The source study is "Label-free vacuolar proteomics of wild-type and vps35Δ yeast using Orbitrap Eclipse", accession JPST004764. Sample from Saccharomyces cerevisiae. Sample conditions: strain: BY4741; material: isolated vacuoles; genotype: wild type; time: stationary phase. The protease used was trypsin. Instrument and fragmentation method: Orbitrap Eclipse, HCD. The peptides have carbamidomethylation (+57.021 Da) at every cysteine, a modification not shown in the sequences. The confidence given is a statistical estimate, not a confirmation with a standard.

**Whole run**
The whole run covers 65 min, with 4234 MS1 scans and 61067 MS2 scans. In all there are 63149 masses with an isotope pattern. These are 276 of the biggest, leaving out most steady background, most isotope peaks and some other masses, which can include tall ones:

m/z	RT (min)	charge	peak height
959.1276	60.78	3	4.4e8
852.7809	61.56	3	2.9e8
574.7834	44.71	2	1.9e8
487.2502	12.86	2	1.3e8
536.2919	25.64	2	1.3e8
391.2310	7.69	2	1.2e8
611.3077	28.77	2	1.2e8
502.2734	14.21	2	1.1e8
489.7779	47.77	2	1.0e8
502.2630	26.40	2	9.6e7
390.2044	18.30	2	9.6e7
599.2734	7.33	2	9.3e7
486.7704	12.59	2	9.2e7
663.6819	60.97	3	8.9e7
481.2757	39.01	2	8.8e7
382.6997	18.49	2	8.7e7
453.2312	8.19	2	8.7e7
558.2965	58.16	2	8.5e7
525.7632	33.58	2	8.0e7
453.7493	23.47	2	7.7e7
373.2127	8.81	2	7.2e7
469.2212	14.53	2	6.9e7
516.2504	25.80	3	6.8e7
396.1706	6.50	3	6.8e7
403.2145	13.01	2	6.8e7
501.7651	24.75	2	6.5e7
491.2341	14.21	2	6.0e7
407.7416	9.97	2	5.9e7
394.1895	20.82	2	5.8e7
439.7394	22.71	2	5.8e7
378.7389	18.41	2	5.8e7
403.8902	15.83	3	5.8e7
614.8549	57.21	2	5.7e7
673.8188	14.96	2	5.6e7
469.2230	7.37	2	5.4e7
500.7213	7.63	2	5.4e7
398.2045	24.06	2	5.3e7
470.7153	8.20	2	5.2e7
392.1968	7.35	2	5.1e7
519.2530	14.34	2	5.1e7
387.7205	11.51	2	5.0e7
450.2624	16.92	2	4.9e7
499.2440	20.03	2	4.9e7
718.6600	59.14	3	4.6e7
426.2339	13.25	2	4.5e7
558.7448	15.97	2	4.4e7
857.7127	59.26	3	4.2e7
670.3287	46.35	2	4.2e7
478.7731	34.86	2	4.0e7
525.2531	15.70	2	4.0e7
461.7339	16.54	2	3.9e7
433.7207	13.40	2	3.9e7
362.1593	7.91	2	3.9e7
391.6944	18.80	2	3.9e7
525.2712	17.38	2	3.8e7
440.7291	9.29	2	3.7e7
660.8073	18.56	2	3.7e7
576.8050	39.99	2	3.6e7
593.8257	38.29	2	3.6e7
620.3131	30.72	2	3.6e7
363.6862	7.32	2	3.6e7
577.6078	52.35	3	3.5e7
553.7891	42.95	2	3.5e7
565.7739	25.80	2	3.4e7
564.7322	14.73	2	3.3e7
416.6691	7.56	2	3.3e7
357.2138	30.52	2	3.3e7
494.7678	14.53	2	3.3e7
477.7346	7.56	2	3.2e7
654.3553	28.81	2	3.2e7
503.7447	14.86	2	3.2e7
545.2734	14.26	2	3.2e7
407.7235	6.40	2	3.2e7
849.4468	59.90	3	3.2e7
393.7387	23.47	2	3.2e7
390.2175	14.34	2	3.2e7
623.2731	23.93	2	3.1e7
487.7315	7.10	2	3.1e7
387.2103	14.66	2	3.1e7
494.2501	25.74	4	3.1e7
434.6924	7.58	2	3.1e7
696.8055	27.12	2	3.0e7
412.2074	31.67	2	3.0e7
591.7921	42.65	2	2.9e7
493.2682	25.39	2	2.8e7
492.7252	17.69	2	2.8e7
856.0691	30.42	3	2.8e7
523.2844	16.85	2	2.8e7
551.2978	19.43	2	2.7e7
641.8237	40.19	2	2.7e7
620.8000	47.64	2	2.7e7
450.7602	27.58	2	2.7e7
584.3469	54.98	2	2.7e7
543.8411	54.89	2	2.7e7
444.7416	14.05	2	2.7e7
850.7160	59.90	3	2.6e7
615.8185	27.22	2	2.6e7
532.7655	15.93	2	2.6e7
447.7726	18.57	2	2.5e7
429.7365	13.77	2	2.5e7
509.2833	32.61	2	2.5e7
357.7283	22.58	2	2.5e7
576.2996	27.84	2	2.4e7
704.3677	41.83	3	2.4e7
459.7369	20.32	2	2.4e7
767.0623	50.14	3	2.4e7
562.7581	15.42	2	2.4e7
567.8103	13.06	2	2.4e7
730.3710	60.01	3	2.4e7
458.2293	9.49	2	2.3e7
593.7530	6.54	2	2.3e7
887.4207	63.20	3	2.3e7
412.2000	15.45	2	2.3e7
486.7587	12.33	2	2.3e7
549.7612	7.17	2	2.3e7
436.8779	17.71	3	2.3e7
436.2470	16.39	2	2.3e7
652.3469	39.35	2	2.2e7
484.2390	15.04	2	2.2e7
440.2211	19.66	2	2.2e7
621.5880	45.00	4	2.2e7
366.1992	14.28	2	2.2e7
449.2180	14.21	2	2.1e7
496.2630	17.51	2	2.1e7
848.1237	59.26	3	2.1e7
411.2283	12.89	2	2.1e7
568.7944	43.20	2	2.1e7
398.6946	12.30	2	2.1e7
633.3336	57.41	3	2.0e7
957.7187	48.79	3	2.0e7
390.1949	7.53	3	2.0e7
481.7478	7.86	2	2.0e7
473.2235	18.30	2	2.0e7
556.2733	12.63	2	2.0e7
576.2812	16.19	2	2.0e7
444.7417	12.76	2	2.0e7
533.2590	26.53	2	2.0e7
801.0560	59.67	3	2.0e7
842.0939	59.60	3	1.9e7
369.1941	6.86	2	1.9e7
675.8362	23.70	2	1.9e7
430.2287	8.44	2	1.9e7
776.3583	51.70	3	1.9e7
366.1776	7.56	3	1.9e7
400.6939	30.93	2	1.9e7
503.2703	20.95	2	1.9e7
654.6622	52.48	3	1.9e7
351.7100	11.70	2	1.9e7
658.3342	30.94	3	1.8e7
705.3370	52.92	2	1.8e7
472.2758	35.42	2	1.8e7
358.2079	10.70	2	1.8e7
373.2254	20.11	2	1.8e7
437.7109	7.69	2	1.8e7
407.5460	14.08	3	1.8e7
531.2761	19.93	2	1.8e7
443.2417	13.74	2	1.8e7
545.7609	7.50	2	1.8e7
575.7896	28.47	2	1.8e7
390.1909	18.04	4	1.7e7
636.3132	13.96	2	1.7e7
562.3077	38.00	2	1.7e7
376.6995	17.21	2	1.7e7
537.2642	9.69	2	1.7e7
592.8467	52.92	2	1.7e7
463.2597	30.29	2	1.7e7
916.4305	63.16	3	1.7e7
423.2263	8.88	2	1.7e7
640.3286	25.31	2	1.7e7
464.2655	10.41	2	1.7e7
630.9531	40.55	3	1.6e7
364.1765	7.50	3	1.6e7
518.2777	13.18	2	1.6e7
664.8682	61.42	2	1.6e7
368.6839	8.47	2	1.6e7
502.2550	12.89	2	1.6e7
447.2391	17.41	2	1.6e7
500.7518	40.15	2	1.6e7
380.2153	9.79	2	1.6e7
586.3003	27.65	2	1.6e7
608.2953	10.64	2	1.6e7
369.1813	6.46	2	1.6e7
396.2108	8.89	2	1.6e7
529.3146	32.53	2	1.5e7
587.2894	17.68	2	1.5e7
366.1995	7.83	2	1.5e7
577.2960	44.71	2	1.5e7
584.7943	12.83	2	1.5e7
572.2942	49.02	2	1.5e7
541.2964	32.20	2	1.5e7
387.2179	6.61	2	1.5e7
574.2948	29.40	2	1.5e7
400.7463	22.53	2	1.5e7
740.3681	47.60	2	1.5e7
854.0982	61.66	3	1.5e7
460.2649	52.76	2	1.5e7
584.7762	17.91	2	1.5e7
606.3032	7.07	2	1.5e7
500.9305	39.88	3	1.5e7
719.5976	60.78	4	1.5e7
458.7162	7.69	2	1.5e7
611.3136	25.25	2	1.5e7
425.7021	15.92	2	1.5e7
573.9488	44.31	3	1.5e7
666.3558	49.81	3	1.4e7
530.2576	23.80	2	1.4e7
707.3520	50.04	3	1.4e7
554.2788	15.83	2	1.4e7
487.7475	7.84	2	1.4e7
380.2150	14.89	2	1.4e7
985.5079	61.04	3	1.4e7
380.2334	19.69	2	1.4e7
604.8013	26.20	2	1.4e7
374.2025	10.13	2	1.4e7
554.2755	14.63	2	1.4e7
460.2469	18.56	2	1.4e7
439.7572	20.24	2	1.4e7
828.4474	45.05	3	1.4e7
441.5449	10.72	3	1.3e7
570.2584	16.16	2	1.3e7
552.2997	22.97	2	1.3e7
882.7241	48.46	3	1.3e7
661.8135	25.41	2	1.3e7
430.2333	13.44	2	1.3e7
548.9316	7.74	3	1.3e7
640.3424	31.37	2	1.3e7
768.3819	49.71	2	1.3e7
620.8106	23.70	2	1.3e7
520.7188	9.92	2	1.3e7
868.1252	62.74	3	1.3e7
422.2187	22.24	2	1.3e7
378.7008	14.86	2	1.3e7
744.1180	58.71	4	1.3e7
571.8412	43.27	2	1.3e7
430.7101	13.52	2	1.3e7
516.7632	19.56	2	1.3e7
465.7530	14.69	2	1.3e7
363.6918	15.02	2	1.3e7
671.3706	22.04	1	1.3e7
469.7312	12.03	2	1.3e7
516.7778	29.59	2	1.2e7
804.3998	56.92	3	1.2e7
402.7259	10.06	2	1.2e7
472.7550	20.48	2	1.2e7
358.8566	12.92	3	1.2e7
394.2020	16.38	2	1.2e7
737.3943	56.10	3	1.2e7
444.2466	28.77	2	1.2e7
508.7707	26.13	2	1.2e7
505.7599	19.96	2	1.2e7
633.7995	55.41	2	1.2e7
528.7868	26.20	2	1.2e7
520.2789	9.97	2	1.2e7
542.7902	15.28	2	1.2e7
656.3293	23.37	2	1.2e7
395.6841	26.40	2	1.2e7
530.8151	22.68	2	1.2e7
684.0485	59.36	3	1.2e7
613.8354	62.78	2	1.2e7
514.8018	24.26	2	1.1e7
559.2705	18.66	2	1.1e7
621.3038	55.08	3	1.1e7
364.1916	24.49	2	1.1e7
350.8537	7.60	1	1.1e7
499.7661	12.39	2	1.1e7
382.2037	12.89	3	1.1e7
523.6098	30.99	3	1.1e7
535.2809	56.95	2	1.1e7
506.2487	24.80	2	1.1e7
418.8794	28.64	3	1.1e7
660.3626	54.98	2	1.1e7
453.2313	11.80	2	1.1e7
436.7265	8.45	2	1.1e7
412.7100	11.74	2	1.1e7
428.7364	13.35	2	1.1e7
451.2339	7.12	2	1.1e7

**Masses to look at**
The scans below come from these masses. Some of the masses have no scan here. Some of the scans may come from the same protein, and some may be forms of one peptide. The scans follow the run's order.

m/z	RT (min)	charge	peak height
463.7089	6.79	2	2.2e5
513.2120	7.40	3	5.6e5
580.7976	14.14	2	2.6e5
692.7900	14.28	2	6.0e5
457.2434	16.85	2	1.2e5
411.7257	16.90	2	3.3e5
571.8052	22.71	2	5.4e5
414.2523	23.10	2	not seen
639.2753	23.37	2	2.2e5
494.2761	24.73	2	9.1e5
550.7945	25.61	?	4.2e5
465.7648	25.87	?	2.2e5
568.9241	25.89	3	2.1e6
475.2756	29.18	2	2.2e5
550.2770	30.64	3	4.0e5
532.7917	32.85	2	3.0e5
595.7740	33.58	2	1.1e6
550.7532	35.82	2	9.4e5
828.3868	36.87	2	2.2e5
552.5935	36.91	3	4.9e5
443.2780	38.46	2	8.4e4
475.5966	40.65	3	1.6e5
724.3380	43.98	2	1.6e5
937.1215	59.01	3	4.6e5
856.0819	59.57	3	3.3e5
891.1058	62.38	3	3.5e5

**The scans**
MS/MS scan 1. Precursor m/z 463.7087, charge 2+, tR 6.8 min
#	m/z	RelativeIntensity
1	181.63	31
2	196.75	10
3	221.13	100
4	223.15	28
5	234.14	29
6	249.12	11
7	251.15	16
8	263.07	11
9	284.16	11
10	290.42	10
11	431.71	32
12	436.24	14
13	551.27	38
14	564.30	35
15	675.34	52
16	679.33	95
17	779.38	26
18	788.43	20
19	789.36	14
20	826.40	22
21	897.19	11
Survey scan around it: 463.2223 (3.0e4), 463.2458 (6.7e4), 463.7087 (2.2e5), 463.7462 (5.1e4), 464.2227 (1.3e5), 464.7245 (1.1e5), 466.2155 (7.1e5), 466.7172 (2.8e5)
Possible identities:
1. M(+15.99)DLDTTSK, 99%
Interpreted peaks: 234.14 [y2 +SK], 436.24 [y4 +TT], 551.27 [y5 +D], 779.38 [y7 +DL], 263.07 [b2 +M(+15.99)D], 431.71 [precursor-CH4SO^2+]

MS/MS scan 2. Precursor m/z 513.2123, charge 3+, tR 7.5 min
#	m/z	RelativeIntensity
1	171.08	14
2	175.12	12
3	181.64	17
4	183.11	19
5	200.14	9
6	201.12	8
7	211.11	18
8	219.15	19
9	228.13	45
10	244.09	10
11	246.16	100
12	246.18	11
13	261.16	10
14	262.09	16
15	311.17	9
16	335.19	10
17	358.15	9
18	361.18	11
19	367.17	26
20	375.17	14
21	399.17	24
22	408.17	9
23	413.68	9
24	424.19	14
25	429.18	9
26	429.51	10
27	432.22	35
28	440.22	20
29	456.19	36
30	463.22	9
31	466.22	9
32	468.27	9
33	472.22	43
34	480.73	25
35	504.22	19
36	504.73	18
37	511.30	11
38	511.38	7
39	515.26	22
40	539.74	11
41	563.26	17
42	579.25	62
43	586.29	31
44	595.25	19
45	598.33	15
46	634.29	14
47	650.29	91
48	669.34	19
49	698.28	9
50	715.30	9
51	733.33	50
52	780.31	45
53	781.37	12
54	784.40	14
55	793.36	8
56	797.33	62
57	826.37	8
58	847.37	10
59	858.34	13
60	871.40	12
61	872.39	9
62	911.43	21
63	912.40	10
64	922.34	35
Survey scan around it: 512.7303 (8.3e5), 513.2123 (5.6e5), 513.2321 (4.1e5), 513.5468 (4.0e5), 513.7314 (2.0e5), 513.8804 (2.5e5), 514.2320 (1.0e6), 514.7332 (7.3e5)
Possible identities:
1. ESDQM(+15.99)M(+15.99)DASHLNK, 90%
Interpreted peaks: 261.16 [y2 +NK], 511.30 [y4 +HL], 598.33 [y5 +S], 335.19 [y6^2+ +A], 784.40 [y7 +D], 466.22 [y8^2+ +M(+15.99)], 539.74 [y9^2+ +M(+15.99)], 595.25 [y10-NH3^2+]

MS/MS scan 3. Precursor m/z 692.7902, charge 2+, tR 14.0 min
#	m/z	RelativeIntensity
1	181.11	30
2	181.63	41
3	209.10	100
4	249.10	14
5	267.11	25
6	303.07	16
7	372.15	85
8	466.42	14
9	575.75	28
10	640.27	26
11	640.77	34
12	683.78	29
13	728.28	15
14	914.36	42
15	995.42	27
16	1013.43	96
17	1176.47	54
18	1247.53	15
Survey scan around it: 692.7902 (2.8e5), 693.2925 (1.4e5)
Possible identities:
1. HATESSDWVHES, 99%
Interpreted peaks: 372.15 [y3 +HES], 1176.47 [y10], 209.10 [b2 +HA], 728.28 [b7], 914.36 [b8 +W], 1013.43 [b9 +V], 575.75 [b10^2+ +H], 640.27 [b11^2+ +E], 995.42 [b9-H2O], 181.11 [a2], 683.78 [precursor-H2O^2+], 249.10 [HE-H2O internal], 267.11 [HE internal]

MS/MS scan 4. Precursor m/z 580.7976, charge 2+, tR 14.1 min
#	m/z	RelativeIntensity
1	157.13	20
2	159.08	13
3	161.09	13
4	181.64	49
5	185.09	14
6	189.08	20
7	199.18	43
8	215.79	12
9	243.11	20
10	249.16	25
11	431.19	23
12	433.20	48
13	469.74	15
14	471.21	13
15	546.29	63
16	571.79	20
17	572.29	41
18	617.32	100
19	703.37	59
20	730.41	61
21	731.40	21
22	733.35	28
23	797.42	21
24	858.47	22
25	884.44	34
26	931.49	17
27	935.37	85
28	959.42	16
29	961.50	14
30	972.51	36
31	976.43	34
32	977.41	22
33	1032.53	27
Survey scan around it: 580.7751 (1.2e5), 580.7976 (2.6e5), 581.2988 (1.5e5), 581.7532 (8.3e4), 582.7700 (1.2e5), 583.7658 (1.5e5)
Possible identities:
1. TSNQIALGNDK, 99%
Interpreted peaks: 433.20 [y4], 546.29 [y5 +L], 617.32 [y6 +A], 730.41 [y7 +I], 858.47 [y8 +Q], 972.51 [y9 +N], 189.08 [b2 +TS], 431.19 [b4 +NQ], 161.09 [a2], 571.79 [precursor-H2O^2+], 572.29 [precursor-NH3^2+], 243.11 [NQ internal]

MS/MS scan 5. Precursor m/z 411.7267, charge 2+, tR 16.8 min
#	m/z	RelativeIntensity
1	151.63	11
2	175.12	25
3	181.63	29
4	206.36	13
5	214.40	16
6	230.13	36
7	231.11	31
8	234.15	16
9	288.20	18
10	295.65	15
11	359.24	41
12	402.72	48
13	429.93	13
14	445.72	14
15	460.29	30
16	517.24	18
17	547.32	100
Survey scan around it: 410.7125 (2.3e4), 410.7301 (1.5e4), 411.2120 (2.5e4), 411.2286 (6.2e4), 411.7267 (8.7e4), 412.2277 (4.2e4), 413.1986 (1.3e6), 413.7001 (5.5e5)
Possible identities:
1. QFSTAIR, 99%
Interpreted peaks: 175.12 [y1 +R], 288.20 [y2 +I], 359.24 [y3 +A], 460.29 [y4 +T], 547.32 [y5 +S], 517.24 [b5-H2O], 402.72 [precursor-H2O^2+]

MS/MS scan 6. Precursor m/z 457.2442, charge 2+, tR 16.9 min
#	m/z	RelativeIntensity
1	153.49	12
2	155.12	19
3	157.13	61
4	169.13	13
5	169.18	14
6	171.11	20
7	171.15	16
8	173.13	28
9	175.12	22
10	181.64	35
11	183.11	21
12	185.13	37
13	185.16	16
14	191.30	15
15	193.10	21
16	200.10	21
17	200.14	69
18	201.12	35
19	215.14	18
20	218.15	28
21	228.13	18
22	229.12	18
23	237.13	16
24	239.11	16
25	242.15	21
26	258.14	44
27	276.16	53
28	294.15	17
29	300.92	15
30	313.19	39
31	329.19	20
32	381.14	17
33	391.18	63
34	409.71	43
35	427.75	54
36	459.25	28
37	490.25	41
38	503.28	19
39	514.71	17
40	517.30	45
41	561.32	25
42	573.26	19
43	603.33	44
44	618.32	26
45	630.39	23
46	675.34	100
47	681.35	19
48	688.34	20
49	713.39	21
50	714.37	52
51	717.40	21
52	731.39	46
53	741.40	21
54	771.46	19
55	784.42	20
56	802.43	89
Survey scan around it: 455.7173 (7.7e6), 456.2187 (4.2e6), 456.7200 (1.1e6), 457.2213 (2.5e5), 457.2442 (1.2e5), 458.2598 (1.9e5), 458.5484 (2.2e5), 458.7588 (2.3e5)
Possible identities: unidentified

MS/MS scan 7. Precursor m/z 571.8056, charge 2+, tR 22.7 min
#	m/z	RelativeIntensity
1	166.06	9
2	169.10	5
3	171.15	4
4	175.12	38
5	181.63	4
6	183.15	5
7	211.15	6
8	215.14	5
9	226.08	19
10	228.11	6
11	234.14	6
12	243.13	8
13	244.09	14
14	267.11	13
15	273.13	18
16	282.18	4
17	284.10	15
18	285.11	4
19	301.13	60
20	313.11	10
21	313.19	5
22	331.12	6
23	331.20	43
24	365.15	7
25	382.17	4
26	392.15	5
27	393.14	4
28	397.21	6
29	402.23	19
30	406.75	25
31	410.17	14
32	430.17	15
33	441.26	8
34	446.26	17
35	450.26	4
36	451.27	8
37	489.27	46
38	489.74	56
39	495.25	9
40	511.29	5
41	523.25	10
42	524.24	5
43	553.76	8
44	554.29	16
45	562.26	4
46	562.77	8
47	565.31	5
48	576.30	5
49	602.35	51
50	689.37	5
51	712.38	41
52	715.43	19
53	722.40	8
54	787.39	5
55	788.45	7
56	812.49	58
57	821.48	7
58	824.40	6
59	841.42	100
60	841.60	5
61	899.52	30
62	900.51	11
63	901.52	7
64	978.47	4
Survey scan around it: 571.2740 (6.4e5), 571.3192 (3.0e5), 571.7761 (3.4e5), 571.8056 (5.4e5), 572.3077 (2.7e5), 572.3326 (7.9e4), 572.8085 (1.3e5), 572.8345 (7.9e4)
Possible identities:
1. ENSPLLSAPSK, 99%
Interpreted peaks: 234.14 [y2 +SK], 331.20 [y3 +P], 402.23 [y4 +A], 489.27 [y5 +S], 602.35 [y6 +L], 715.43 [y7 +L], 812.49 [y8 +P], 406.75 [y8^2+], 899.52 [y9 +S], 450.26 [y9^2+], 244.09 [b2 +EN], 331.12 [b3 +S], 313.19 [y3-H2O], 441.26 [y9-H2O^2+], 226.08 [b2-H2O], 313.11 [b3-H2O], 410.17 [b4-H2O], 523.25 [b5-H2O], 169.10 [AP internal], 183.15 [PL-CO internal], 211.15 [PL internal]

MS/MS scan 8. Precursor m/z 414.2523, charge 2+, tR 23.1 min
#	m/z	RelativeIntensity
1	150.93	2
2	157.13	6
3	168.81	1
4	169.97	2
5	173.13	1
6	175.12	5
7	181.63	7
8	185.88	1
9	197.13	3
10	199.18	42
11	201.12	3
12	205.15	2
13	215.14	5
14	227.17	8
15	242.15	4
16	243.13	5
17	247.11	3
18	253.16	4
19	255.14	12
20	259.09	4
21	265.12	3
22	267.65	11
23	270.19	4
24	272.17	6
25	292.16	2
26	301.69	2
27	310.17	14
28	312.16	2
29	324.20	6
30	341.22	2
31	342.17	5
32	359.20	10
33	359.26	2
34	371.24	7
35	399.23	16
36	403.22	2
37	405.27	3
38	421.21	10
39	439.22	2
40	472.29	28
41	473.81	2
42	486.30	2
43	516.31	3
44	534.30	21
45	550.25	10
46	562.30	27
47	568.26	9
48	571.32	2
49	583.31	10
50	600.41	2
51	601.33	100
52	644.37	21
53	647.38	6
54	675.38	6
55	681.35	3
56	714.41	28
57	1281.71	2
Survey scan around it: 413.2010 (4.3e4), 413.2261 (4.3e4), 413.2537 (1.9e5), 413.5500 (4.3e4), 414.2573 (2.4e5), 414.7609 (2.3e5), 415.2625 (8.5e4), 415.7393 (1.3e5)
Possible identities:
1. IIEISPR, 99%
Interpreted peaks: 175.12 [y1 +R], 272.17 [y2 +P], 359.20 [y3 +S], 472.29 [y4 +I], 601.33 [y5 +E], 714.41 [y6 +I], 227.17 [b2 +II], 255.14 [y2-NH3], 342.17 [y3-NH3], 583.31 [y5-H2O], 292.16 [y5-H2O^2+], 199.18 [a2], 173.13 [IS-CO internal], 201.12 [IS internal], 215.14 [IE-CO internal], 243.13 [IE internal]

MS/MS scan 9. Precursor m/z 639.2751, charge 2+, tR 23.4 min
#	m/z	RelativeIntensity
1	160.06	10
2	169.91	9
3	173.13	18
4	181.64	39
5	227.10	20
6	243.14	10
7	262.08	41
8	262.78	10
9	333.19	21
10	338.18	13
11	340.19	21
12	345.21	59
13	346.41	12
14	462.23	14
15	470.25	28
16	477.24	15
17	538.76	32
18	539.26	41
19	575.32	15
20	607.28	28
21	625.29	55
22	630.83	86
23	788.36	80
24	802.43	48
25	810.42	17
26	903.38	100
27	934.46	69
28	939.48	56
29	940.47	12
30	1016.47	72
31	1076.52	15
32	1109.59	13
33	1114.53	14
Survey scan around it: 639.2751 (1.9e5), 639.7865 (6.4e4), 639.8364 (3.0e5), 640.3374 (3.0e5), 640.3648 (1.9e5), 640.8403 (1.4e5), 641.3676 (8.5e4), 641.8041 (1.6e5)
Possible identities:
1. GGM(+15.99)LDYYEGTR, 99%
Interpreted peaks: 333.19 [y3 +GTR], 462.23 [y4 +E], 625.29 [y5 +Y], 788.36 [y6 +Y], 903.38 [y7 +D], 1016.47 [y8 +L], 262.08 [b3 +GGM(+15.99)], 607.28 [y5-H2O]

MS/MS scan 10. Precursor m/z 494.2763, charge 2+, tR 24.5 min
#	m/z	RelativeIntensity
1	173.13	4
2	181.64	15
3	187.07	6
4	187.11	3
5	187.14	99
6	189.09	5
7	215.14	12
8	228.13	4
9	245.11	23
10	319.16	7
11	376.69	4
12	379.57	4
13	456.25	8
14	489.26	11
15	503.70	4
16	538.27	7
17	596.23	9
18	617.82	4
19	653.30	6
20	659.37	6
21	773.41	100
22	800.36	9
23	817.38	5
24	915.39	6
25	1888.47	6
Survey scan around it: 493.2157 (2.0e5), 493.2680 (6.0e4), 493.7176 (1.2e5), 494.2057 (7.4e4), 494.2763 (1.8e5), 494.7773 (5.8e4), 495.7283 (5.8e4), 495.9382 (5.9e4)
Possible identities:
1. TIGGGIGIGDK, 75%
2. another sequence or form, 25%
Interpreted peaks: 319.16 [y3 +GDK], 489.26 [y5 +GI], 659.37 [y7 +GI], 773.41 [y9 +GG], 215.14 [b2 +TI], 245.11 [y2-NH3], 187.14 [a2], 228.13 [IGG internal]

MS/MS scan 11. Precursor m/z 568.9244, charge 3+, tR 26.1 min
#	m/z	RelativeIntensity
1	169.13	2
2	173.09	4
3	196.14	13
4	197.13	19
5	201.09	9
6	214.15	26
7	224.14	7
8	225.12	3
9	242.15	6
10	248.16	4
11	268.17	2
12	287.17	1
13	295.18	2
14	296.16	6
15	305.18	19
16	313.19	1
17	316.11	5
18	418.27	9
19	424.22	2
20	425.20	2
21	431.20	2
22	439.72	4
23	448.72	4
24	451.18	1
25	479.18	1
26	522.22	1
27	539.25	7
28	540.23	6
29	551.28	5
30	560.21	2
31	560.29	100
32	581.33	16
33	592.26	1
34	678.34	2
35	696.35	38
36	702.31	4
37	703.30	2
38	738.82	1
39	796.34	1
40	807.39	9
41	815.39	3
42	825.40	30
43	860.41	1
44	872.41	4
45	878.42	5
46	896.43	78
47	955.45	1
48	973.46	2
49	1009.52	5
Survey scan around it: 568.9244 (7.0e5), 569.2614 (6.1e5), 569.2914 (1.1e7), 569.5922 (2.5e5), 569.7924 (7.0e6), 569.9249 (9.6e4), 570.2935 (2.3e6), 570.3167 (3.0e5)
Possible identities:
1. LDNTETHDQWGNFK, 60%
2. another sequence or form, 40%
Interpreted peaks: 738.82 [y12^2+], 796.34 [y13^2+ +D]

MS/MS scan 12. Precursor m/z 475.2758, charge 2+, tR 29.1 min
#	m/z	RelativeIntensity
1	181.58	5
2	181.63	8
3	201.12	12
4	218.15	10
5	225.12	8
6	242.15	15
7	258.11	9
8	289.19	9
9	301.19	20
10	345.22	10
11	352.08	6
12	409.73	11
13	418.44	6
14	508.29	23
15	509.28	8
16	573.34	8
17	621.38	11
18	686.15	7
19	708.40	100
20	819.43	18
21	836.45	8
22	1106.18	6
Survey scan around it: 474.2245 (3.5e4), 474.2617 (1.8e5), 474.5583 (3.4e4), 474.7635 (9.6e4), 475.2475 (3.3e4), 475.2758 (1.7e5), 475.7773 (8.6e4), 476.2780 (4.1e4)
Possible identities:
1. LQSLYIGR, 99%
Interpreted peaks: 345.22 [y3 +IGR], 508.29 [y4 +Y], 621.38 [y5 +L], 708.40 [y6 +S], 836.45 [y7 +Q], 242.15 [b2 +LQ], 819.43 [y7-NH3], 409.73 [y7-H2O^2+], 225.12 [b2-NH3], 301.19 [a3], 201.12 [SL internal]

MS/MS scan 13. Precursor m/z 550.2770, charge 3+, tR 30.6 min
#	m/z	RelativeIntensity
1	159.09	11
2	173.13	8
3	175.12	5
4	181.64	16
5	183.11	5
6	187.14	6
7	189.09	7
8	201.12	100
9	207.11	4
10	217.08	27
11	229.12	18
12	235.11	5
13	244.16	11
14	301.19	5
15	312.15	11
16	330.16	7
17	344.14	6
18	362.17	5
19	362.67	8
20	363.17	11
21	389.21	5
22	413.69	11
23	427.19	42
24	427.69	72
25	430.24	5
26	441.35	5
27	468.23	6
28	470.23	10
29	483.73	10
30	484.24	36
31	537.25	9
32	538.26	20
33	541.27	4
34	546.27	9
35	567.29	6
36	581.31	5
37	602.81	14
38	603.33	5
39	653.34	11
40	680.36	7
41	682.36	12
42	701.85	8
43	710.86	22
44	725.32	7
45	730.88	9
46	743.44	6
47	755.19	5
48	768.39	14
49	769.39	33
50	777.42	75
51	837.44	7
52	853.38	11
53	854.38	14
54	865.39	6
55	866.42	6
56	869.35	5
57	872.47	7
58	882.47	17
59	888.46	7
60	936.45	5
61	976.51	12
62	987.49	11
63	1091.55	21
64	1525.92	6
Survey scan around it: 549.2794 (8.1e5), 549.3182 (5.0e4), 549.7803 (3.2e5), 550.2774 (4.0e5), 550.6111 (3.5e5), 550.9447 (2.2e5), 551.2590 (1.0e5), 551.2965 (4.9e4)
Possible identities:
1. DIDTIDAQPLHEGPK, 99%
Interpreted peaks: 244.16 [y2 +PK], 301.19 [y3 +G], 430.24 [y4 +E], 567.29 [y5 +H], 680.36 [y6 +L], 777.42 [y7 +P], 389.21 [y7^2+], 976.51 [y9 +AQ], 1091.55 [y10 +D], 546.27 [y10^2+], 602.81 [y11^2+ +I], 653.34 [y12^2+ +T], 710.86 [y13^2+ +D], 229.12 [b2 +DI], 344.14 [b3 +D], 888.46 [y8-NH3], 701.85 [y13-H2O^2+], 854.38 [b8-H2O], 201.12 [a2], 312.15 [IDT-H2O internal], 330.16 [IDT internal]

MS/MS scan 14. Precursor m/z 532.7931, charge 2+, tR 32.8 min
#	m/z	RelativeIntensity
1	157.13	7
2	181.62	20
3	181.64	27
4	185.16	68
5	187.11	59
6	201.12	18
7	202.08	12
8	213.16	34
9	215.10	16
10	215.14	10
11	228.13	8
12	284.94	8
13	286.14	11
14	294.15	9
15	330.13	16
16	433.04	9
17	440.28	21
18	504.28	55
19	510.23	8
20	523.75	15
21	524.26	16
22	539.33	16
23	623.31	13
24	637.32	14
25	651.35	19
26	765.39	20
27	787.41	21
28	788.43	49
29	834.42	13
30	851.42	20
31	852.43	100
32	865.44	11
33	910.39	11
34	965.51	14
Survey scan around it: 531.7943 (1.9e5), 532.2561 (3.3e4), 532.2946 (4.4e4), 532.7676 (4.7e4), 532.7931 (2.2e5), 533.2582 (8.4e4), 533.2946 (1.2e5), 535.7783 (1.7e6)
Possible identities:
1. VLSNFPLM(+15.99)K, 99%
Interpreted peaks: 294.15 [y2 +M(+15.99)K], 504.28 [y4 +PL], 651.35 [y5 +F], 765.39 [y6 +N], 852.43 [y7 +S], 965.51 [y8 +L], 213.16 [b2 +VL], 440.28 [y4-CH4SO], 788.43 [y7-CH4SO], 834.42 [y7-H2O], 185.16 [a2], 201.12 [LS internal], 202.08 [SN internal]

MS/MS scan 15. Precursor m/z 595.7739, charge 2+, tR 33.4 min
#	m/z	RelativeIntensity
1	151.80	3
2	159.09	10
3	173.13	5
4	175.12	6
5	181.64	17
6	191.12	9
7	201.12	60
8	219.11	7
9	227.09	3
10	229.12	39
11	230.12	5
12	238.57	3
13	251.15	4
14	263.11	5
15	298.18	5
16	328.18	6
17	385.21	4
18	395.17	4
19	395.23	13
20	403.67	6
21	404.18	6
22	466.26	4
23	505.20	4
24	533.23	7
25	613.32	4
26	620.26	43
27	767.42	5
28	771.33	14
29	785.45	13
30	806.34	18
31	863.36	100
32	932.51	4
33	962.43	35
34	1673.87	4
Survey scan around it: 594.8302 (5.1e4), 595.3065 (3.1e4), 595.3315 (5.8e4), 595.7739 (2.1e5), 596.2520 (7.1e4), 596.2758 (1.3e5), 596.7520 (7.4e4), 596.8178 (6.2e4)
Possible identities:
1. DIVGWSENDR, 99%
Interpreted peaks: 175.12 [y1 +R], 404.18 [y3 +ND], 533.23 [y4 +E], 620.26 [y5 +S], 806.34 [y6 +W], 403.67 [y6^2+], 863.36 [y7 +G], 962.43 [y8 +V], 229.12 [b2 +DI], 328.18 [b3 +V], 385.21 [b4 +G], 201.12 [a2], 159.09 [imm. W]

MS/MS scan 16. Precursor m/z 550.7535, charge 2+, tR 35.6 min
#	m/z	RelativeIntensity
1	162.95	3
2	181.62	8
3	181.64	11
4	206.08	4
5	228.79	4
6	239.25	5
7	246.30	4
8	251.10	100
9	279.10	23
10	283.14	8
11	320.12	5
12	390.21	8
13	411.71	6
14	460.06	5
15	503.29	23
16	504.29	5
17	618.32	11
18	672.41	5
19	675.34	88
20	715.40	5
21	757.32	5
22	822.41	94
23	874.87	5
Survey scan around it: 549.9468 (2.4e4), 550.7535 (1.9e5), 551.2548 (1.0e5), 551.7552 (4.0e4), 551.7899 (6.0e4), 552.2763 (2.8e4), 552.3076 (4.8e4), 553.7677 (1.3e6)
Possible identities:
1. DYFGDLNTR, 99%
Interpreted peaks: 390.21 [y3 +NTR], 503.29 [y4 +L], 618.32 [y5 +D], 675.34 [y6 +G], 822.41 [y7 +F], 411.71 [y7^2+], 279.10 [b2 +DY], 251.10 [a2], 320.12 [FGD internal]

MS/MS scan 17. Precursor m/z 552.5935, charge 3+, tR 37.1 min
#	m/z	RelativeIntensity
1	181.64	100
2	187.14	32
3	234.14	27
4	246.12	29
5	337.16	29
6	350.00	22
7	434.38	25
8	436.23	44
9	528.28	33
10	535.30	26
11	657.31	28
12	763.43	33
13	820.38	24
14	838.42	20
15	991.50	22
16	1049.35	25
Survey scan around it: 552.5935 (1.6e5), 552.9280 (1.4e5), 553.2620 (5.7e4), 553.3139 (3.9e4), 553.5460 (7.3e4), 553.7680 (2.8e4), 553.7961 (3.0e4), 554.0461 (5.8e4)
Possible identities:
1. AHQVVEDGYEFFSK, 99%
Interpreted peaks: 234.14 [y2 +SK], 528.28 [y4 +FF], 657.31 [y5 +E], 820.38 [y6 +Y], 337.16 [b3 +AHQ], 436.23 [b4 +V], 535.30 [b5 +V]

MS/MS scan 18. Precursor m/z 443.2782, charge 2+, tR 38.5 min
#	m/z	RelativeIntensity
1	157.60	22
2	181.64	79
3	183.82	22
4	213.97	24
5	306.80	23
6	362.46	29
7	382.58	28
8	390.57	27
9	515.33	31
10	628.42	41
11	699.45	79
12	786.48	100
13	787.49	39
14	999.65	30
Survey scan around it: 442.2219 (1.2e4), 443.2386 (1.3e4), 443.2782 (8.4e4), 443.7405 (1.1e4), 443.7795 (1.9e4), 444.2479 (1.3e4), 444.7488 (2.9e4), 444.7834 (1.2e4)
Possible identities:
1. VSALNLLR, 99%
Interpreted peaks: 515.33 [y4], 628.42 [y5 +L], 699.45 [y6 +A], 786.48 [y7 +S]

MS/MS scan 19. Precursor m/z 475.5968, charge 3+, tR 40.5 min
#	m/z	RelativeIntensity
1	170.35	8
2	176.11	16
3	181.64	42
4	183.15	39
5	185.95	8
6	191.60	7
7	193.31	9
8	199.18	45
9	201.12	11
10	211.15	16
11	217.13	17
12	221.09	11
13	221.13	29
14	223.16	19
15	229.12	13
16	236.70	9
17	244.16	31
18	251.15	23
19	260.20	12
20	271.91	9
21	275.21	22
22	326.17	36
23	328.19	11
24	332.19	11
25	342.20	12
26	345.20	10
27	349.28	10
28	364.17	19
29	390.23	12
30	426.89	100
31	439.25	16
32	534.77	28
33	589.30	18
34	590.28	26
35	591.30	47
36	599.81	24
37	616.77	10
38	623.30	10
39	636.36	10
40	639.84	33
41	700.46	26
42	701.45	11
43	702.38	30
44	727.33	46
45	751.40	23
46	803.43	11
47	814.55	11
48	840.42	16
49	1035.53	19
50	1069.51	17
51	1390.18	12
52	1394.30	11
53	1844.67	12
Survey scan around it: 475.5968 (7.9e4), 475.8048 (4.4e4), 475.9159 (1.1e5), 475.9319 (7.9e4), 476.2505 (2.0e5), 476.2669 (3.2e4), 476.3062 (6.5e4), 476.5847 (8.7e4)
Possible identities:
1. LLYGNIDFVDKK, 99%
Interpreted peaks: 275.21 [y2 +KK], 636.36 [y5 +FVD], 751.40 [y6 +D], 1035.53 [y9 +GNI], 599.81 [y10^2+ +Y], 390.23 [b3 +LLY], 639.84 [b11^2+], 591.30 [y10-NH3^2+], 199.18 [a2]

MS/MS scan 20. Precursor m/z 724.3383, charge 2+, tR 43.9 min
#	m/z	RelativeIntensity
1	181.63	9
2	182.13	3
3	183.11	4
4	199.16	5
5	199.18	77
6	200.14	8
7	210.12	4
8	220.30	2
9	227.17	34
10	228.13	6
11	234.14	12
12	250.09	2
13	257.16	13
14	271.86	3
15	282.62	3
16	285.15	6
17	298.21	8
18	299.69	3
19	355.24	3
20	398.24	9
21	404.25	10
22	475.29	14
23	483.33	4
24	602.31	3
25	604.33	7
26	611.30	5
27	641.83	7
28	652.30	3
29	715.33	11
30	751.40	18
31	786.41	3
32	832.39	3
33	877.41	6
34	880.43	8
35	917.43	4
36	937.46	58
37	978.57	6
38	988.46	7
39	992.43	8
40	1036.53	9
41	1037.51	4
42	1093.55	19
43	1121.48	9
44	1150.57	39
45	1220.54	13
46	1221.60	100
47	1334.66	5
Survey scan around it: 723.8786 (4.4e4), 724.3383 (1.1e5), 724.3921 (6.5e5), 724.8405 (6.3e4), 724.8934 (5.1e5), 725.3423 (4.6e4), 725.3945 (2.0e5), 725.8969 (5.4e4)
Possible identities:
1. QVVEDGYEFFSK, 85%
2. another sequence or form, 15%
Interpreted peaks: 234.14 [y2 +SK], 877.41 [y7], 992.43 [y8 +D], 1121.48 [y9 +E], 1220.54 [y10 +V], 228.13 [b2 +QV], 210.12 [b2-H2O], 200.14 [a2], 715.33 [precursor-H2O^2+]

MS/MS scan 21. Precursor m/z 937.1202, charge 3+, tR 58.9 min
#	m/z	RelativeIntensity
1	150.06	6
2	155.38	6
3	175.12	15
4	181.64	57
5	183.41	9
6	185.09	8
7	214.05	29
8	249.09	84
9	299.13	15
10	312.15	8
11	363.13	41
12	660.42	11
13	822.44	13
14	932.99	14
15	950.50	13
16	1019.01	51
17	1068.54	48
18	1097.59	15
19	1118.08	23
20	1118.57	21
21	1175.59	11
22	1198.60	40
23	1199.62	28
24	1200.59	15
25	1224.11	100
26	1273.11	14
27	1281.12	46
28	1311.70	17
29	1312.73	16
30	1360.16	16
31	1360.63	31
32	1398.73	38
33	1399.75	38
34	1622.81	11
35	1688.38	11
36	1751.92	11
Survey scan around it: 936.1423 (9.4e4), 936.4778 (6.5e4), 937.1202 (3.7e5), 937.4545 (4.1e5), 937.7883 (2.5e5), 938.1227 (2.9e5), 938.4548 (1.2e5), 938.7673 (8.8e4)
Possible identities:
1. TM(+15.99)NPDVVGDIESHSITFQQFSTAIR, 99%
Interpreted peaks: 175.12 [y1 +R], 822.44 [y7], 950.50 [y8 +Q], 1097.59 [y9 +F], 1198.60 [y10 +T], 1311.70 [y11 +I], 1398.73 [y12 +S], 1622.81 [y14 +SH], 932.99 [y16^2+ +IE], 1019.01 [y18^2+ +GD], 1068.54 [y19^2+ +V], 1118.08 [y20^2+ +V], 1175.59 [y21^2+ +D], 1224.11 [y22^2+ +P], 1281.12 [y23^2+ +N], 249.09 [b2 +TM(+15.99)], 363.13 [b3 +N], 185.09 [b2-CH4SO], 299.13 [b3-CH4SO], 312.15 [PDV internal]

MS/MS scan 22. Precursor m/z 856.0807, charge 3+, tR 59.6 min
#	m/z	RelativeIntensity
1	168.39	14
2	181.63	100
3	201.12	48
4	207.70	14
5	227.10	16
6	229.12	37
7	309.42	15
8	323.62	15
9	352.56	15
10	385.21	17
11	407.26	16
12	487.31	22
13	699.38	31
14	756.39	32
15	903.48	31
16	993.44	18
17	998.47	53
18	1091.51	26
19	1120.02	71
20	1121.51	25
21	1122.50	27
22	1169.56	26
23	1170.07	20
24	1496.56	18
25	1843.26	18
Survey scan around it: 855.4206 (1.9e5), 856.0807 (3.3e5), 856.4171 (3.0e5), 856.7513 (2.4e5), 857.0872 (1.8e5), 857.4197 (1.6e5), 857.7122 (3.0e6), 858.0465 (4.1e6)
Compared with scan 15, the neutral mass is about 1375.69 Da heavier. The peaks in common include scan 15's b2 and b4. Moved by the same mass, divided by the ion's charge: that scan's y6^2+ to 1091.51 (y19^2+ here).
Possible identities:
1. DIVGWSENDRGVSFTFGPDVVNR, 90%
Interpreted peaks: 699.38 [y6], 756.39 [y7 +G], 903.48 [y8 +F], 998.47 [y18^2+], 1091.51 [y19^2+ +W], 1120.02 [y20^2+ +G], 1169.56 [y21^2+ +V], 229.12 [b2 +DI], 385.21 [b4 +VG], 201.12 [a2]

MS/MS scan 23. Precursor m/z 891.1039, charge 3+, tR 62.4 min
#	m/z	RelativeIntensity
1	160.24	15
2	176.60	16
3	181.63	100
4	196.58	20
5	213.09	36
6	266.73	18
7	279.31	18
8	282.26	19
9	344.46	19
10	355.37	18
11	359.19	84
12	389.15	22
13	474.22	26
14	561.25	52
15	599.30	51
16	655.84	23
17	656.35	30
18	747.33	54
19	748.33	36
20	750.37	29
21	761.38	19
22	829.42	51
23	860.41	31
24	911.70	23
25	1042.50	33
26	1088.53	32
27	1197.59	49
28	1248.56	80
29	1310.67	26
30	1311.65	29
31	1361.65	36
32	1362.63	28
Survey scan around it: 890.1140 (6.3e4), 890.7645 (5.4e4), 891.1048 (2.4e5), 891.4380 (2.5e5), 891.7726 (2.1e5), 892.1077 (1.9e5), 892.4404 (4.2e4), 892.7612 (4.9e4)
Possible identities:
1. VM(+15.99)RPTDIPDVGLLCDLLWSDPDK, 90%
Interpreted peaks: 359.19 [y3 +PDK], 474.22 [y4 +D], 561.25 [y5 +S], 747.33 [y6 +W], 860.41 [y7 +L], 1088.53 [y9 +DL], 1248.56 [y10 +C], 1361.65 [y11 +L], 829.42 [b7], 1197.59 [b11], 599.30 [b11^2+], 1310.67 [b12 +L], 655.84 [b12^2+], 213.09 [PD internal], 389.15 [LCD internal]

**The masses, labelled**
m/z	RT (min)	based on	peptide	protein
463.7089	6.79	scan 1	M(+15.99)DLDTTSK	DFG5
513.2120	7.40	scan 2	ESDQM(+15.99)M(+15.99)DASHLNK	RTC5
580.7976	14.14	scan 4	TSNQIALGNDK	VBA4
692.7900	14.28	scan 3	HATESSDWVHES	VBA4
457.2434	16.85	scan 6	unlabelled	-
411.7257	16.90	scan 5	QFSTAIR	RTC5
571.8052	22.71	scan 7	ENSPLLSAPSK	VBA4
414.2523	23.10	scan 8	IIEISPR	RTC5
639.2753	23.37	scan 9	GGM(+15.99)LDYYEGTR	DFG5
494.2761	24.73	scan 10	TIGGGIGIGDK (uncertain)	RTC5, if the peptide is right
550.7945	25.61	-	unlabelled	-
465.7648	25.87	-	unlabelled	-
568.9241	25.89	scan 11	LDNTETHDQWGNFK (uncertain)	RTC5, if the peptide is right
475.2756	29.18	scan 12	LQSLYIGR	RTC5
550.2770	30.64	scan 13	DIDTIDAQPLHEGPK	VBA4
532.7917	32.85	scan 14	VLSNFPLM(+15.99)K	RTC5
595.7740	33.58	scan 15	DIVGWSENDR	GLC7
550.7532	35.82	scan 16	DYFGDLNTR	RTC5
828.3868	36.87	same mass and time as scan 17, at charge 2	AHQVVEDGYEFFSK	GLC7
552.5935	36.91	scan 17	AHQVVEDGYEFFSK	GLC7
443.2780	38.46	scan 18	VSALNLLR	RTC5
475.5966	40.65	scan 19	LLYGNIDFVDKK	ATG39
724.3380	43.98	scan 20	QVVEDGYEFFSK	GLC7
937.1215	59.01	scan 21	TM(+15.99)NPDVVGDIESHSITFQQFSTAIR	RTC5
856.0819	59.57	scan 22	DIVGWSENDRGVSFTFGPDVVNR	GLC7
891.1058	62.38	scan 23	VM(+15.99)RPTDIPDVGLLCDLLWSDPDK	GLC7

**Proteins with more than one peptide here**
- Scans 1 and 9: 2 peptides of Mannan endo-1,6-alpha-mannosidase DFG5 (DFG5, Q05031). These scans cover residues 27-34 and 46-56 of its 458 residues.
- Scans 2, 5, 8, 12, 14, 16, 18 and 21: 8 peptides of Restriction of telomere capping protein 5 (RTC5, Q12108). These scans cover residues 88-96, 219-251, 312-319, 374-386 and 405-420 of its 567 residues. Scans 10 and 11 may belong here too.
- Scans 3, 4, 7 and 13: 4 peptides of Vacuolar basic amino acid transporter 4 (VBA4, Q04602). These scans cover residues 44-54, 60-70, 81-95 and 705-716 of its 768 residues.
- Scans 15, 17, 20, 22 and 23: 5 peptides of Serine/threonine-protein phosphatase PP1-2 (GLC7, P32598). These scans cover residues 188-233 and 246-259 of its 312 residues.